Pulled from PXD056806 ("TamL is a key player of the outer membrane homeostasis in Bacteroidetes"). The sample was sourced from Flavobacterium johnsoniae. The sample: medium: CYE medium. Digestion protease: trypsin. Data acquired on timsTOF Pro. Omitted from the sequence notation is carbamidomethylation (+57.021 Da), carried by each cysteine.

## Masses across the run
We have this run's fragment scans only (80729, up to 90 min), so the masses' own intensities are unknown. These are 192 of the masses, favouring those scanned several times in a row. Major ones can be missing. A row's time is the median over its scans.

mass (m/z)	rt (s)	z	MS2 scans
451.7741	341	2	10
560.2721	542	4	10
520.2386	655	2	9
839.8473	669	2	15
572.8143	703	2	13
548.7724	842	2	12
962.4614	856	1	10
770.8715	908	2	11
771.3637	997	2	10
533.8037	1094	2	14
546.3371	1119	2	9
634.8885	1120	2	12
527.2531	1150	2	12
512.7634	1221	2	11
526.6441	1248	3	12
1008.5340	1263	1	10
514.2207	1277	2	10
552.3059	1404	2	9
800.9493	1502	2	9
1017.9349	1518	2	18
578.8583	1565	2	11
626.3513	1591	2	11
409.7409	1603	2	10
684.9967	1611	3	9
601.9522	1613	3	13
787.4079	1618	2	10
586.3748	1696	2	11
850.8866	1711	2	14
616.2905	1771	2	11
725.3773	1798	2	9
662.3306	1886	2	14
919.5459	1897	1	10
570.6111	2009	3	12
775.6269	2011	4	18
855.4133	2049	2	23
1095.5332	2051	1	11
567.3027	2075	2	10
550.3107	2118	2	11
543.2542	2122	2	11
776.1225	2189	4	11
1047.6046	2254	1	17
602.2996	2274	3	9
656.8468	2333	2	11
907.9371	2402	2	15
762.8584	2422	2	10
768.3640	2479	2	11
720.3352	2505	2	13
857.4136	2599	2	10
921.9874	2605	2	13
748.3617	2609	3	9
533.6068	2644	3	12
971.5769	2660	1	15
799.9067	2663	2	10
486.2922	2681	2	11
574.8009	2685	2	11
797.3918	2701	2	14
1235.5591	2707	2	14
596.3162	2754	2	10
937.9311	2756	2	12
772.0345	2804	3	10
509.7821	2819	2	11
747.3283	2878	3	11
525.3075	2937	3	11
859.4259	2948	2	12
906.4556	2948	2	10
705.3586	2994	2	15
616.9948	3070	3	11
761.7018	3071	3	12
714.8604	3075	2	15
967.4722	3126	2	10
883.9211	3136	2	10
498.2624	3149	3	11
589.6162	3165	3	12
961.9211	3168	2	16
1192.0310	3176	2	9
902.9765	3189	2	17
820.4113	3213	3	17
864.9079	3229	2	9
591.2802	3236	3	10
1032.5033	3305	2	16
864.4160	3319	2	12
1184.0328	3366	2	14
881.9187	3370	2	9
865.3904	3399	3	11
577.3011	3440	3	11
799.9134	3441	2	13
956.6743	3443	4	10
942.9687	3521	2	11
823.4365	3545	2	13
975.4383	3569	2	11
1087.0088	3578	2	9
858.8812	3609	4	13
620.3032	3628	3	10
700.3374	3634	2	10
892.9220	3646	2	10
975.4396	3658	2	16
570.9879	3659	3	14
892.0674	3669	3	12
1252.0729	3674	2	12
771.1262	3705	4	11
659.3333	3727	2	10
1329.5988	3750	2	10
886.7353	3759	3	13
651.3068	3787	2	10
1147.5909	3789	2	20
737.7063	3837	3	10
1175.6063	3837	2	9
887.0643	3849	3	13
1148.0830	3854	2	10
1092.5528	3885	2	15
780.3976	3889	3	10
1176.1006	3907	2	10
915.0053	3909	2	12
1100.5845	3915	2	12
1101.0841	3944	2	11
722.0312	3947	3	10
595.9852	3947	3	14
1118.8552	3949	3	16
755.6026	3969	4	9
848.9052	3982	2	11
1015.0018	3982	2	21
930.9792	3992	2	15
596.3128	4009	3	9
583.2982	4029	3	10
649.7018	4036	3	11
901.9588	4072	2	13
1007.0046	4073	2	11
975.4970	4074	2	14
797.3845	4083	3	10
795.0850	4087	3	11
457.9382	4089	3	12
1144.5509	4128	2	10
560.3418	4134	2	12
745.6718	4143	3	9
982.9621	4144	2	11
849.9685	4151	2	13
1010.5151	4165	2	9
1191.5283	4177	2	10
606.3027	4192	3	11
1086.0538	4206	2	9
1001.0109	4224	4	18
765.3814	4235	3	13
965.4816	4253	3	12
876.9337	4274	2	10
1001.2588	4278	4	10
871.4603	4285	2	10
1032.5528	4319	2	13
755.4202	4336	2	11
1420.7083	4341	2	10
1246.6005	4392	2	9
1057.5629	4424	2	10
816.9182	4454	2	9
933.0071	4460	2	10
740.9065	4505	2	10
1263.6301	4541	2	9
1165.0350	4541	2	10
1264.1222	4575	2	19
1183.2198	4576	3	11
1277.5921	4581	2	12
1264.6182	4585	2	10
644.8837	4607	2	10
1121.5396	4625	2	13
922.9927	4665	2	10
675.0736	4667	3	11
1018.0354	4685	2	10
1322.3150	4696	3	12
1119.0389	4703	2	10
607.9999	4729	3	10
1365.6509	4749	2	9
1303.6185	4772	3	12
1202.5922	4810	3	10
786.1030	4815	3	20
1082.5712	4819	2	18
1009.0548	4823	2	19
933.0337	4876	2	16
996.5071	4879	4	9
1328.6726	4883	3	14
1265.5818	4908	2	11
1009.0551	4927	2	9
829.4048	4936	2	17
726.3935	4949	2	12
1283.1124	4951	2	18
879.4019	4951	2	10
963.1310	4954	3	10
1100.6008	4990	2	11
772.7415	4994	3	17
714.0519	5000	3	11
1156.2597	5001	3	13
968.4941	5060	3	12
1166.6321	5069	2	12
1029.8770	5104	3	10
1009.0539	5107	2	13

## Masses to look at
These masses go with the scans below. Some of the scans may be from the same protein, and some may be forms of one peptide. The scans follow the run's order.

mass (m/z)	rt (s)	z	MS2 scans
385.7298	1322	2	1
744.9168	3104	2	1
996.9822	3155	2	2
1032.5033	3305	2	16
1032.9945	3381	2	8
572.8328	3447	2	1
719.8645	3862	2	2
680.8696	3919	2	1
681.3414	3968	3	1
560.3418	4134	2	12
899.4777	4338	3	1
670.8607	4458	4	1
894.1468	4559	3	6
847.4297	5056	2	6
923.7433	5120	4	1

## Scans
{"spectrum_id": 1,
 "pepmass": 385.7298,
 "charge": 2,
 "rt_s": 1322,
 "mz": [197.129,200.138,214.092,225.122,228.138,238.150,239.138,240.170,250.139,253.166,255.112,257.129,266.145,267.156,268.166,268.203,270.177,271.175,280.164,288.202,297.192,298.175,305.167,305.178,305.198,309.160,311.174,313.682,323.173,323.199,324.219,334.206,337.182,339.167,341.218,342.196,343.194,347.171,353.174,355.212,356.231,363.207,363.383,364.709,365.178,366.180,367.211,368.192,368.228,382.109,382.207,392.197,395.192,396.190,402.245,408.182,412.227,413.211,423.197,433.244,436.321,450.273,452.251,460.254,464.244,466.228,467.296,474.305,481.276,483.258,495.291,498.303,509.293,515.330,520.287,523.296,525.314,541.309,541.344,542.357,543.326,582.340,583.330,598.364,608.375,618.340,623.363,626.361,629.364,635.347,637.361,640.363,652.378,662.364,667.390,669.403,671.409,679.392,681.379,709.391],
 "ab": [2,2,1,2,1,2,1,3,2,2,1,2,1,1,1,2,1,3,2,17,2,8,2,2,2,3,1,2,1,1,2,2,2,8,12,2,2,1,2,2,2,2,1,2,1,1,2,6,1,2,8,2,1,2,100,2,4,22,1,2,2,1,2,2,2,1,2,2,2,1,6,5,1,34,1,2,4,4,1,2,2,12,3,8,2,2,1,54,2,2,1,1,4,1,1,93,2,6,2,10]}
Sequence: TAT[Dehydrated]INIR - probable
Protein: SusC-like TonB-dependent receptor (Fjoh_4814, A5FAF5)
Annotation:
197.129,int T[Dehydrated]I
268.166,int AT[Dehydrated]I
271.175,y(2)-NH3
288.202,y(2)
341.218,int INI
382.207,int AT[Dehydrated]IN
402.245,y(3)
466.228,b(5)-NH3
483.258,b(5)
498.303,y(4)-NH3
515.330,y(4)
598.364,y(5)
652.378,y(6)-NH3
669.403,y(6)

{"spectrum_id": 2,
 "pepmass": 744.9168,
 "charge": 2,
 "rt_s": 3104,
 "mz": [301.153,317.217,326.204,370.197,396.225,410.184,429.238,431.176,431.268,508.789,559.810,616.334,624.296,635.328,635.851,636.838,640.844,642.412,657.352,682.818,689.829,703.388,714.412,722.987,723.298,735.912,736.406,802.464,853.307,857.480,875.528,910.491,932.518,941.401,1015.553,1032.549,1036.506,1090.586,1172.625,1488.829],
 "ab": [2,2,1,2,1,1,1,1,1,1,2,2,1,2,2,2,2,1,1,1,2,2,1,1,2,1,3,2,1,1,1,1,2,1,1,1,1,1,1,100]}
Sequence: KTN[Deamidated]LTGAVASIDVAK - outside chance
Protein: SusC-like TonB-dependent receptor (Fjoh_4814, A5FAF5), if the peptide is right
Annotation:
317.217,y(3)
429.238,b(9)²⁺
616.334,b(6)
703.388,y(7)
735.912,prec-H2O²⁺
736.406,prec-NH3²⁺
802.464,y(8)
857.480,b(9)
1172.625,b(12)
1488.829,prec

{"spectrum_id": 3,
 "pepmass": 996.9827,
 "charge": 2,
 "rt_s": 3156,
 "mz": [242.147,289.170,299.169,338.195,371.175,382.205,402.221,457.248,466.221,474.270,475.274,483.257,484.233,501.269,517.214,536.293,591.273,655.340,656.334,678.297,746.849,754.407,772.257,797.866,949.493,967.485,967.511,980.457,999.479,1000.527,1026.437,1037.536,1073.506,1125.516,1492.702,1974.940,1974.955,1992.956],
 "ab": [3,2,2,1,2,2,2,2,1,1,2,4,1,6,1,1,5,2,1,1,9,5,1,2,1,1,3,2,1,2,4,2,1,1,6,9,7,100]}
Sequence: LQGTTPGVNVSFNSGNMNR - secure
Protein: SusC-like TonB-dependent receptor (Fjoh_4814, A5FAF5)
Annotation:
242.147,b(2)
299.169,b(3)
382.205,b(4)-H2O
483.257,b(5)-H2O
484.233,b(5)-NH3
501.269,b(5)
517.214,y(4)-NH3
591.273,y(5)
655.340,b(7)
678.297,y(6)
746.849,y(14)²⁺
754.407,b(8)
949.493,b(10)-H2O
967.511,b(10)
1026.437,y(9)
1037.536,b(11)-NH3
1125.516,y(10)
1492.702,y(14)
1992.956,prec

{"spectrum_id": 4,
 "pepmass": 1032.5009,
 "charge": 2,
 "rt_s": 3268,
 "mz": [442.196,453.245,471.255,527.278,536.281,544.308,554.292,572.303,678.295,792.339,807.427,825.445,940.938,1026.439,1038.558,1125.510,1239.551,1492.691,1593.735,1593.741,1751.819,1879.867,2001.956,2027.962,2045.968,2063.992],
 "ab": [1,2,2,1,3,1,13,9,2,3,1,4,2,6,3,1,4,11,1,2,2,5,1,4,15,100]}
Compared with scan 3, this peptide measures about 71.04 Da heavier. The peaks in common include that scan's y(6), y(9), y(10) and y(14). Moved by the same mass: scan 3's b(5) to 572.303 (b(6) here), b(8) to 825.445 (b(9) here), b(10) to 1038.558 (b(11) here).
Sequence: ALQGTTPGVNVSFNSGNMNR - probable
Protein: SusC-like TonB-dependent receptor (Fjoh_4814, A5FAF5)
Annotation:
453.245,b(5)-H2O
471.255,b(5)
544.308,a(6)
554.292,b(6)-H2O
572.303,b(6)
678.295,y(6)
792.339,y(7)
807.427,b(9)-H2O
825.445,b(9)
1026.439,y(9)
1038.558,b(11)
1125.510,y(10)
1239.551,y(11)
1492.691,y(14)
1593.741,y(15)
1751.819,y(17)
1879.867,y(18)
2063.992,prec

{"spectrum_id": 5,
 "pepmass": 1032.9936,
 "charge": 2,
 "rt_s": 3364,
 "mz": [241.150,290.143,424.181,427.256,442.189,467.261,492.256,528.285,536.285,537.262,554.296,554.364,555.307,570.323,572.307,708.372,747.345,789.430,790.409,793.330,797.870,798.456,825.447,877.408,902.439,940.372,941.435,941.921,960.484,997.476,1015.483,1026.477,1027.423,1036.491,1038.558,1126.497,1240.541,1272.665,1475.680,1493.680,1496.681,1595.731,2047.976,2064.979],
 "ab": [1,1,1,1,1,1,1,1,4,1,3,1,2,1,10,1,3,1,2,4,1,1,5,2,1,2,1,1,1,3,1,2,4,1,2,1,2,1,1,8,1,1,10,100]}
Relative to scan 4, the neutral mass is about 0.99 Da heavier. The peaks in common include that scan's b(6), b(9) and b(11). Shifted by that mass: that scan's y(7) to 793.330, y(9) to 1027.423, y(10) to 1126.497, y(11) to 1240.541, y(14) to 1493.680.
Sequence: ALQGTTPGVNVSFNSGNMN[Deamidated]R - uncertain; else ALQGTTPGVNVSFNSGN[Deamidated]MNR - outside chance; else ALQGTTPGVNVSFN[Deamidated]SGNMNR - outside chance
Protein: SusC-like TonB-dependent receptor (Fjoh_4814, A5FAF5)
Annotation under the best match:
290.143,y(2)
467.261,int PGVNV
554.296,b(6)-H2O
572.307,b(6)
708.372,b(8)-H2O
747.345,y(14)²⁺
793.330,y(7)
797.870,y(15)²⁺
825.447,b(9)
997.476,y(19)²⁺
1027.423,y(9)
1038.558,b(11)
1126.497,y(10)
1240.541,y(11)
1272.665,b(13)
1475.680,y(14)-H2O
1493.680,y(14)
2064.979,prec

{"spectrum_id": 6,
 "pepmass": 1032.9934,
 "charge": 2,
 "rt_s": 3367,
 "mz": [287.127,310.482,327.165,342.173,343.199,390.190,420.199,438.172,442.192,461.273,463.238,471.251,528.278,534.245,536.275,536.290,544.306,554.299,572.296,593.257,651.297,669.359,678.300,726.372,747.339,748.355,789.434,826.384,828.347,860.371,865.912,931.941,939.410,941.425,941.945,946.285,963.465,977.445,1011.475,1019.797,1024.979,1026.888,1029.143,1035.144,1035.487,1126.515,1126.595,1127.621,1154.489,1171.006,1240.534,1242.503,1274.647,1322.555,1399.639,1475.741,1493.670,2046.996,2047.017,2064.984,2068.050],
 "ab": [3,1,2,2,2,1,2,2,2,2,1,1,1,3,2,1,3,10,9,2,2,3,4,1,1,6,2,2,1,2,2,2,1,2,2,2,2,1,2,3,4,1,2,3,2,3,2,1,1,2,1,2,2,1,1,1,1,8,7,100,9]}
Compared with scan 4, the neutral mass is about 0.99 Da heavier. Recurring here: that scan's b(5), b(6) and y(6). Shifted by that mass: scan 4's y(11) to 1240.534, y(14) to 1493.670.
Sequence: ALQGTTPGVN[Deamidated]VSFNSGNMNR - favoured; else ALQGTTPGVNVSFN[Deamidated]SGNMNR - outside chance
Protein: SusC-like TonB-dependent receptor (Fjoh_4814, A5FAF5)
Annotation under the best match:
420.199,y(3)
471.251,b(5)
534.245,y(4)
544.306,a(6)
554.299,b(6)-H2O
572.296,b(6)
669.359,b(7)
678.300,y(6)
726.372,b(8)
747.339,y(14)²⁺
931.941,y(18)-H2O²⁺
939.410,y(8)
1126.595,b(12)
1240.534,y(11)
1322.555,y(12)-NH3
1493.670,y(14)

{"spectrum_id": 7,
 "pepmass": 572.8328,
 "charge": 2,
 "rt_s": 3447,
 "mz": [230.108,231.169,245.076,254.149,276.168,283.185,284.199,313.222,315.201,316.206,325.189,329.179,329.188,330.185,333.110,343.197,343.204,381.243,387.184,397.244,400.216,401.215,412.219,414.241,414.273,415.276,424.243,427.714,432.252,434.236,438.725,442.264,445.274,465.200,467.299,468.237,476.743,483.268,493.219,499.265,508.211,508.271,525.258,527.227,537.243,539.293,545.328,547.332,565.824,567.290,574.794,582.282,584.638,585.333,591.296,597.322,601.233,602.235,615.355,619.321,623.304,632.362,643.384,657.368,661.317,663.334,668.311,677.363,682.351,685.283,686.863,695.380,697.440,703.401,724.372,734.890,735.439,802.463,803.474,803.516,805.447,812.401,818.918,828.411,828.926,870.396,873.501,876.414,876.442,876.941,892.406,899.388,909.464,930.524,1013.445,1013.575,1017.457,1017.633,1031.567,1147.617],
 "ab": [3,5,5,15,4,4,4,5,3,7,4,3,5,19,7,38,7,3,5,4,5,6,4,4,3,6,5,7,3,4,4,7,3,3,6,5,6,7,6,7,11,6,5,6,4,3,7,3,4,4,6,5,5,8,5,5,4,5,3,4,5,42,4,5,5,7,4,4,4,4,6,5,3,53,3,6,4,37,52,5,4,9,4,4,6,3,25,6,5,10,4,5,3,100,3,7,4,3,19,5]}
Sequence: LTGAVASIDVAK - secure
Protein: SusC-like TonB-dependent receptor (Fjoh_4814, A5FAF5)
Annotation:
254.149,b(3)-H2O
315.201,a(4)
325.189,b(4)-H2O
329.179,int TGAV
343.197,b(4)
387.184,int ASID
414.273,a(5)
442.264,b(5)
545.328,y(5)
632.362,y(6)
703.401,y(7)
802.463,y(8)
873.501,y(9)
930.524,y(10)
1031.567,y(11)

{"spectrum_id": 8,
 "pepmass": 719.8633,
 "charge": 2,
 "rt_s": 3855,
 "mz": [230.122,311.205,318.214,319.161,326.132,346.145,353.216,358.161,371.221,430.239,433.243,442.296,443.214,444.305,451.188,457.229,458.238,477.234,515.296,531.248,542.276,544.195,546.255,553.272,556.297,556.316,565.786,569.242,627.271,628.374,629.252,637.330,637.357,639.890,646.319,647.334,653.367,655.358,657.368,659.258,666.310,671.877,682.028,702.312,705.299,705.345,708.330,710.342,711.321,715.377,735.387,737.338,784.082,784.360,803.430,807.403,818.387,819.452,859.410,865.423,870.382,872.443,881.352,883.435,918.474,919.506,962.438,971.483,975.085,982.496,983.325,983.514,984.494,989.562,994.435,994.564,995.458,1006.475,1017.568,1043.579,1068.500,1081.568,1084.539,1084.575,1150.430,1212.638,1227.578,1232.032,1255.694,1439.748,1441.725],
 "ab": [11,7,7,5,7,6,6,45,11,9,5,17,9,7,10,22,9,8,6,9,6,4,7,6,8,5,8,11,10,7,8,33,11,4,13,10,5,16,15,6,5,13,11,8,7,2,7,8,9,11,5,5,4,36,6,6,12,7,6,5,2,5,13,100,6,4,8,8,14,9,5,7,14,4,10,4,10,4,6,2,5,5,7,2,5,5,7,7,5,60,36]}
Sequence: LDEVVVM[Oxidation]GFASQK - secure
Protein: SusC-like TonB-dependent receptor (Fjoh_4814, A5FAF5)
Annotation:
358.161,b(3)
433.243,y(4)
443.214,int DEVV
457.229,b(4)
556.297,b(5)
637.330,y(6)
637.357,b(6)-H2O
655.358,b(6)
784.360,y(7)
859.410,b(8)
865.423,y(8)-H2O
883.435,y(8)
982.496,y(9)
1006.475,b(9)
1017.568,y(10)-CH4SO
1081.568,y(10)

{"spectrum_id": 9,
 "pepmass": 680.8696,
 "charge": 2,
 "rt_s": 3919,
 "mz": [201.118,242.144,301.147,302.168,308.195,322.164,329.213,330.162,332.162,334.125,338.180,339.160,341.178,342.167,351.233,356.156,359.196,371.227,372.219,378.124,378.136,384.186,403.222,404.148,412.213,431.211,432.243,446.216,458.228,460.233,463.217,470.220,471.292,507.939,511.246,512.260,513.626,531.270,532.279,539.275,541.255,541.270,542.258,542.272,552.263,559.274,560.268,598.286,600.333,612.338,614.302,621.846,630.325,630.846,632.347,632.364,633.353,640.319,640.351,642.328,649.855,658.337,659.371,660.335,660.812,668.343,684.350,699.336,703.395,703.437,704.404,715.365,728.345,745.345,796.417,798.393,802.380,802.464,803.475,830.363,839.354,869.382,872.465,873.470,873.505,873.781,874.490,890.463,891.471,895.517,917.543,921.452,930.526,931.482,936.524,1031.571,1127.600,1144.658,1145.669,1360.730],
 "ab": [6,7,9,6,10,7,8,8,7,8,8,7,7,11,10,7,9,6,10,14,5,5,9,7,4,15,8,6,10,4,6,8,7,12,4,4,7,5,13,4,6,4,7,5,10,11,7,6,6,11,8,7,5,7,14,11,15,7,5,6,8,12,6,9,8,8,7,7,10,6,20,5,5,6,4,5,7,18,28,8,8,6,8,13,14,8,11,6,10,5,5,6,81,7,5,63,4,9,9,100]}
Relative to scan 7, this peptide measures about 216.07 Da heavier. Recurring here: scan 7's y(6), y(7), y(8), y(9), y(10) and y(11). Moved by the same mass: that scan's b(4) to 559.274 (b(6) here), b(5) to 658.337 (b(7) here).
Sequence: TN[Deamidated]LTGAVASIDVAK - probable
Protein: SusC-like TonB-dependent receptor (Fjoh_4814, A5FAF5)
Annotation:
302.168,a(3)
330.162,b(3)
371.227,int VASI
431.211,b(4)
432.243,y(4)
470.220,b(5)-H2O
541.255,b(6)-H2O
559.274,b(6)
632.364,y(6)
640.319,b(7)-H2O
658.337,b(7)
703.395,y(7)
798.393,b(9)-H2O
802.464,y(8)
873.505,y(9)
930.526,y(10)
1031.571,y(11)
1144.658,y(12)
1145.669,y(12) iso1
1360.730,prec

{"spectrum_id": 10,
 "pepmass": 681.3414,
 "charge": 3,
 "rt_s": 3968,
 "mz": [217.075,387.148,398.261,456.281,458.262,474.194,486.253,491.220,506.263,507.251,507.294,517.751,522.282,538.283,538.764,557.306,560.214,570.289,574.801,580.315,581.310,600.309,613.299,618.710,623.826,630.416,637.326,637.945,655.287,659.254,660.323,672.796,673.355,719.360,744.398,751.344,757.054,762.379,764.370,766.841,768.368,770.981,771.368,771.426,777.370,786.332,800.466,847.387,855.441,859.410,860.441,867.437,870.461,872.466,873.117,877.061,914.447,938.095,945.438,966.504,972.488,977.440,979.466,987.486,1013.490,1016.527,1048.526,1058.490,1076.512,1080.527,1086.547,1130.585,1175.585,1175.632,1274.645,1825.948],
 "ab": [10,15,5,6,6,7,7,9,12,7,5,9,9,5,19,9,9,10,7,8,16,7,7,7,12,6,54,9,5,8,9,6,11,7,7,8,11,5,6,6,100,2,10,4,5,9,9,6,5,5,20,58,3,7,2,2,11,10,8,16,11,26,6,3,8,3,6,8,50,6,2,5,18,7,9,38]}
Sequence: SESTSKLDEVVVMGFASQK - probable
Protein: SusC-like TonB-dependent receptor (Fjoh_4814, A5FAF5)
Annotation:
387.148,b(4)-H2O
486.253,int KLDE
538.764,b(10)²⁺
580.315,y(5)
637.326,y(6)
751.344,y(7)-NH3
768.368,y(7)
867.437,y(8)
966.504,y(9)
977.440,b(9)
1058.490,b(10)-H2O
1076.512,b(10)
1175.585,b(11)
1274.645,b(12)
1825.948,y(17)

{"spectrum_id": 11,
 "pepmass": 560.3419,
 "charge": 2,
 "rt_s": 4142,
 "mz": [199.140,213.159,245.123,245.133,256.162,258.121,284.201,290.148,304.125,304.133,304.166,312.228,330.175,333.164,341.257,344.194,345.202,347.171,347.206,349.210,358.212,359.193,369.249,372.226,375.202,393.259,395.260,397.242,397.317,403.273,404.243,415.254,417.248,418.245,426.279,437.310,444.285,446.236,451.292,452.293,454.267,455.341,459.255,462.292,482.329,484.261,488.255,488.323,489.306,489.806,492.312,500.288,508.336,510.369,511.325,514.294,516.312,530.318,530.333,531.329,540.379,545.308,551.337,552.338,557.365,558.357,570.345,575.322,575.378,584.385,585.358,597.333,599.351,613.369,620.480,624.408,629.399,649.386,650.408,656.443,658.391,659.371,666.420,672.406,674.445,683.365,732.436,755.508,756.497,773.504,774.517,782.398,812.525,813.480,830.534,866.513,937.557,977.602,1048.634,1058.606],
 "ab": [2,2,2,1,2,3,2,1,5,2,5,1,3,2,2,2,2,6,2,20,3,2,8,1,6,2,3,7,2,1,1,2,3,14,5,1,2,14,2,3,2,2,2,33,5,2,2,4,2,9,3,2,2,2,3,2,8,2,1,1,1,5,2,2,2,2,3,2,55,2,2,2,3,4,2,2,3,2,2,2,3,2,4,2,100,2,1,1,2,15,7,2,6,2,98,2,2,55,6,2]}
Sequence: AAFGVVLITTK - secure
Protein: SusC-like TonB-dependent receptor (Fjoh_4814, A5FAF5)
Annotation:
213.159,int VL
290.148,b(3)
304.166,int FGV
312.228,int VVL
347.171,b(4)
349.210,y(3)
369.249,int GVVL
375.202,int AFGV
418.245,a(5)
444.285,y(4)-H2O
446.236,b(5)
462.292,y(4)
489.306,y(9)²⁺
516.312,y(10)-NH3²⁺
545.308,b(6)
551.337,prec-H2O²⁺
557.365,y(5)-H2O
558.357,y(5)-NH3
575.378,y(5)
656.443,y(6)-H2O
658.391,b(7)
674.445,y(6)
755.508,y(7)-H2O
756.497,y(7)-NH3
773.504,y(7)
812.525,y(8)-H2O
830.534,y(8)
977.602,y(9)
1048.634,y(10)

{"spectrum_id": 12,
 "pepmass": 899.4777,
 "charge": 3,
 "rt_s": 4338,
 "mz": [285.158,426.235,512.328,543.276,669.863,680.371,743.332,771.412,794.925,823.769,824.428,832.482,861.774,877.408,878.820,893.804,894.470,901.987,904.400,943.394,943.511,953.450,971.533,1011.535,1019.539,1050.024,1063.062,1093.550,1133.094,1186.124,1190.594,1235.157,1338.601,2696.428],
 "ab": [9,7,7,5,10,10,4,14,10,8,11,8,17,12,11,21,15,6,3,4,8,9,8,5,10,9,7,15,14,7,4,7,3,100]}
Sequence: INVALSESTSKLDEVVVM[Oxidation]GFASQKK - uncertain
Protein: SusC-like TonB-dependent receptor (Fjoh_4814, A5FAF5), if the peptide is right
Annotation:
669.863,y(12)²⁺
823.769,y(23)³⁺
893.804,prec-NH3³⁺
1011.535,y(9)
1235.157,y(23)²⁺
2696.428,prec

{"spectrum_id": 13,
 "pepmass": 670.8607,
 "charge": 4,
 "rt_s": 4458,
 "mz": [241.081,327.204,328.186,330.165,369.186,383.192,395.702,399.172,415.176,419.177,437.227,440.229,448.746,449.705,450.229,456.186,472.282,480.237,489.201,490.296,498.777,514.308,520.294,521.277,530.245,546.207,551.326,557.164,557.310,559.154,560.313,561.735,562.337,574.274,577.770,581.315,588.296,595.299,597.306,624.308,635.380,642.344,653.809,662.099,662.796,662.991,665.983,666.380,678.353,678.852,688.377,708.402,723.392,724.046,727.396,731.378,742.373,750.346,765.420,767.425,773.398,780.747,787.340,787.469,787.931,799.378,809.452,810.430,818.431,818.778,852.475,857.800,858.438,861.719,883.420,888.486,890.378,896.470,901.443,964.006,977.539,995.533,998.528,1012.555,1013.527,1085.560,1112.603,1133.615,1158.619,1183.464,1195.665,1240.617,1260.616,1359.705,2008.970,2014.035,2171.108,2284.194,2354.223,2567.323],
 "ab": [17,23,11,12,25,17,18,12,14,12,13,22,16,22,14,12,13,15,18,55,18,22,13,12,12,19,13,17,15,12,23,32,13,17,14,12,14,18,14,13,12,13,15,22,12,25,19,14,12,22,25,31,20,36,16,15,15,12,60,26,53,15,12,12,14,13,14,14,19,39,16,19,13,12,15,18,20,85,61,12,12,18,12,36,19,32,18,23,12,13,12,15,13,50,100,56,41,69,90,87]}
Sequence: INVALSESTSKLDEVVVMGFASQKK - probable
Protein: SusC-like TonB-dependent receptor (Fjoh_4814, A5FAF5)
Annotation:
327.204,b(3)
328.186,int EVV
330.165,int LSE
440.229,y(8)-NH3²⁺
448.746,y(8)²⁺
472.282,y(4)-H2O
490.296,y(4)
560.313,y(15)³⁺
708.402,y(6)
724.046,y(20)³⁺
727.396,b(7)
765.420,y(7)
818.431,y(23)³⁺
896.470,y(8)
977.539,y(9)-H2O
995.533,y(9)
1085.560,y(20)²⁺
1112.603,b(11)-H2O
2354.223,y(22)
2567.323,y(24)

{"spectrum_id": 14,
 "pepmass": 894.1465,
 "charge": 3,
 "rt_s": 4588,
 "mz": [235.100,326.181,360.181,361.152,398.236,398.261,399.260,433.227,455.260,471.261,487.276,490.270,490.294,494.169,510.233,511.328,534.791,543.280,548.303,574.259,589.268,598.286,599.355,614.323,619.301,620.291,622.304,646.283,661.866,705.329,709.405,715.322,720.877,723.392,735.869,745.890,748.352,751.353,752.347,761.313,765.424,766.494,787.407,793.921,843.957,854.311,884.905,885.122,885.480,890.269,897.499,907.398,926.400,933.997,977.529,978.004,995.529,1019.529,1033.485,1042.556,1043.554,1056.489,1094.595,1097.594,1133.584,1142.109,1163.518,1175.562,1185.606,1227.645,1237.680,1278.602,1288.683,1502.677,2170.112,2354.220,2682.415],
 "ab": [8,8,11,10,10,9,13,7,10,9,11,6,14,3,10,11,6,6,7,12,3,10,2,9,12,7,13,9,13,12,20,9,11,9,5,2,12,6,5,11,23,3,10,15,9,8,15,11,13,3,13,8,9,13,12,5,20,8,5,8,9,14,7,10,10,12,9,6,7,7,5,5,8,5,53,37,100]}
Same neutral mass as scan 13, at another charge, but 2 min later. Shared peaks include scan 13's y(4), y(7), y(9) and y(22).
Sequence: INVALSESTSKLDEVVVMGFASQKK - probable
Protein: SusC-like TonB-dependent receptor (Fjoh_4814, A5FAF5)
Annotation:
398.236,b(4)
490.294,y(4)
511.328,b(5)
661.866,y(12)²⁺
735.869,b(14)-NH3²⁺
765.424,y(7)
793.921,b(15)²⁺
933.997,y(17)²⁺
977.529,y(18)²⁺
978.004,b(19)-H2O²⁺
995.529,y(9)
1094.595,y(10)
1133.584,y(21)-NH3²⁺
1142.109,y(21)²⁺
2170.112,y(20)
2354.220,y(22)

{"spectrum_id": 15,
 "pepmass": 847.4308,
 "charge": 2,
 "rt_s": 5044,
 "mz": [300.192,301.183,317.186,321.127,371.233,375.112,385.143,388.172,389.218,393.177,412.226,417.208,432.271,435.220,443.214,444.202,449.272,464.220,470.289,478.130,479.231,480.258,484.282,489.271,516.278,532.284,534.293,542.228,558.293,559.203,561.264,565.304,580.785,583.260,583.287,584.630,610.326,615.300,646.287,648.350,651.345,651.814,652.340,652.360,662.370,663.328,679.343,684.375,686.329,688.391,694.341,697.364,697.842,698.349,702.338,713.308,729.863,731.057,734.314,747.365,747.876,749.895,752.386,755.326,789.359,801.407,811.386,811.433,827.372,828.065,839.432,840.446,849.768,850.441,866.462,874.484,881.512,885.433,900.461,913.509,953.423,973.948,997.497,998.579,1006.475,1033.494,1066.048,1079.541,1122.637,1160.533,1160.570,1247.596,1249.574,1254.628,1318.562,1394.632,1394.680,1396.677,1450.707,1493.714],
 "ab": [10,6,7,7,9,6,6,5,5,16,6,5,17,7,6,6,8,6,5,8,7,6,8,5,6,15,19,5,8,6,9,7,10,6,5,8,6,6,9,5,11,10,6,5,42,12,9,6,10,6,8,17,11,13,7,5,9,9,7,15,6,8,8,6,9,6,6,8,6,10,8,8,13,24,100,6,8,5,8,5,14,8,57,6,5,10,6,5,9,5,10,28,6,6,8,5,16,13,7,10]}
Sequence: SLVFSYMGFETSVVK - secure
Protein: SusC-like TonB-dependent receptor (Fjoh_4814, A5FAF5)
Annotation:
300.192,b(3)
516.278,b(5)-H2O
534.293,b(5)
580.785,y(10)²⁺
615.300,y(11)-H2O²⁺
662.370,y(6)
679.343,b(6)-H2O
697.364,b(6)
697.842,y(12)²⁺
698.349,y(12)²⁺ iso1
747.365,y(13)²⁺
866.462,y(8)
885.433,b(8)
997.497,y(9)
1160.570,y(10)
1247.596,y(11)
1394.680,y(12)
1493.714,y(13)

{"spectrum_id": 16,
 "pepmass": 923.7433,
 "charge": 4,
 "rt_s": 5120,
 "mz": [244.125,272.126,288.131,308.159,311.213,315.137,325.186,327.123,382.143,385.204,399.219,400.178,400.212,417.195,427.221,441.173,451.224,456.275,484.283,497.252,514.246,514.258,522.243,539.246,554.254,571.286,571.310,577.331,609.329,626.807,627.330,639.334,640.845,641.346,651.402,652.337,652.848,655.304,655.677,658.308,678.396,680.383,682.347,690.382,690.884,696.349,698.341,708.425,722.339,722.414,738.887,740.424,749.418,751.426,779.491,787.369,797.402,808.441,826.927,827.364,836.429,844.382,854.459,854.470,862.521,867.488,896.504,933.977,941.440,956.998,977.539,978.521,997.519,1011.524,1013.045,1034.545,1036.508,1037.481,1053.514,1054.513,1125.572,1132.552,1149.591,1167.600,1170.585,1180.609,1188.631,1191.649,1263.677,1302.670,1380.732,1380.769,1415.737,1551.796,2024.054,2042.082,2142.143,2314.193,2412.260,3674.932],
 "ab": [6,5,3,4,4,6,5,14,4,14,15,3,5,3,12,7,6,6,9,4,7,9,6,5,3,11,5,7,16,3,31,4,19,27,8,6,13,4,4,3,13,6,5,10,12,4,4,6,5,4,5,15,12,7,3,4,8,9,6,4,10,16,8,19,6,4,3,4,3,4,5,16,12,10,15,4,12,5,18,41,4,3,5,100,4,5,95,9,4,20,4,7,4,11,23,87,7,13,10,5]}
Sequence: GAGTINGSDAPLILVDGVPTDLSLINPNDIATMSVLK - secure
Protein: SusC-like TonB-dependent receptor (Fjoh_4814, A5FAF5)
Annotation:
272.126,int VDG
325.186,int INP
400.212,b(5)
417.195,int TDLS
427.221,int PTDL
441.173,int NPND
514.258,b(6)
554.254,b(7)-NH3
571.286,b(7)
577.331,y(5)
627.330,int PTDLSL
651.402,int PLILVD
658.308,b(8)
678.396,y(6)
749.418,y(7)
808.441,y(15)²⁺
827.364,b(10)-NH3
844.382,b(10)
862.521,y(8)
941.440,b(11)
977.539,y(9)
1013.045,y(19)-NH3²⁺
1036.508,b(12)-H2O
1037.481,b(12)-NH3
1054.513,b(12)
1149.591,b(13)-H2O
1167.600,b(13)
1188.631,y(11)
1263.677,b(14)-NH3
1302.670,y(12)
1415.737,y(13)
1551.796,b(17)
2024.054,y(19)-H2O
2042.082,y(19)
2412.260,y(23)

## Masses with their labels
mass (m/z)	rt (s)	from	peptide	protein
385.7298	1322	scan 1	TAT[Dehydrated]INIR	SusC-like TonB-dependent receptor (A5FAF5)
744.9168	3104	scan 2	KTN[Deamidated]LTGAVASIDVAK (only a guess)	SusC-like TonB-dependent receptor (A5FAF5), if the peptide is right
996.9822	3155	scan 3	LQGTTPGVNVSFNSGNMNR	SusC-like TonB-dependent receptor (A5FAF5)
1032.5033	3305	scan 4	ALQGTTPGVNVSFNSGNMNR	SusC-like TonB-dependent receptor (A5FAF5)
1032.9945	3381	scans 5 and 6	ALQGTTPGVN[Deamidated]VSFNSGNMNR (site uncertain)	SusC-like TonB-dependent receptor (A5FAF5)
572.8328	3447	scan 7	LTGAVASIDVAK	SusC-like TonB-dependent receptor (A5FAF5)
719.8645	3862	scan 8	LDEVVVM[Oxidation]GFASQK	SusC-like TonB-dependent receptor (A5FAF5)
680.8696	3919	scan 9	TN[Deamidated]LTGAVASIDVAK	SusC-like TonB-dependent receptor (A5FAF5)
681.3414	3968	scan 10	SESTSKLDEVVVMGFASQK	SusC-like TonB-dependent receptor (A5FAF5)
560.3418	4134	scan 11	AAFGVVLITTK	SusC-like TonB-dependent receptor (A5FAF5)
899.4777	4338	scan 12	INVALSESTSKLDEVVVM[Oxidation]GFASQKK (uncertain)	SusC-like TonB-dependent receptor (A5FAF5), if the peptide is right
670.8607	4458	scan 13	INVALSESTSKLDEVVVMGFASQKK	SusC-like TonB-dependent receptor (A5FAF5)
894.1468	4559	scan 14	INVALSESTSKLDEVVVMGFASQKK	SusC-like TonB-dependent receptor (A5FAF5)
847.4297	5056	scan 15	SLVFSYMGFETSVVK	SusC-like TonB-dependent receptor (A5FAF5)
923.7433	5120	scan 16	GAGTINGSDAPLILVDGVPTDLSLINPNDIATMSVLK	SusC-like TonB-dependent receptor (A5FAF5)

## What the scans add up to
- Scans 1, 3, 4, 5, 6, 7, 8, 9, 10, 11, 13, 14, 15 and 16: 11 peptides of SusC-like TonB-dependent receptor (Fjoh_4814, A5FAF5). These scans cover residues 68-82, 89-127, 140-203 and 215-225 of its 1095 residues. Scans 2 and 12 may belong here too.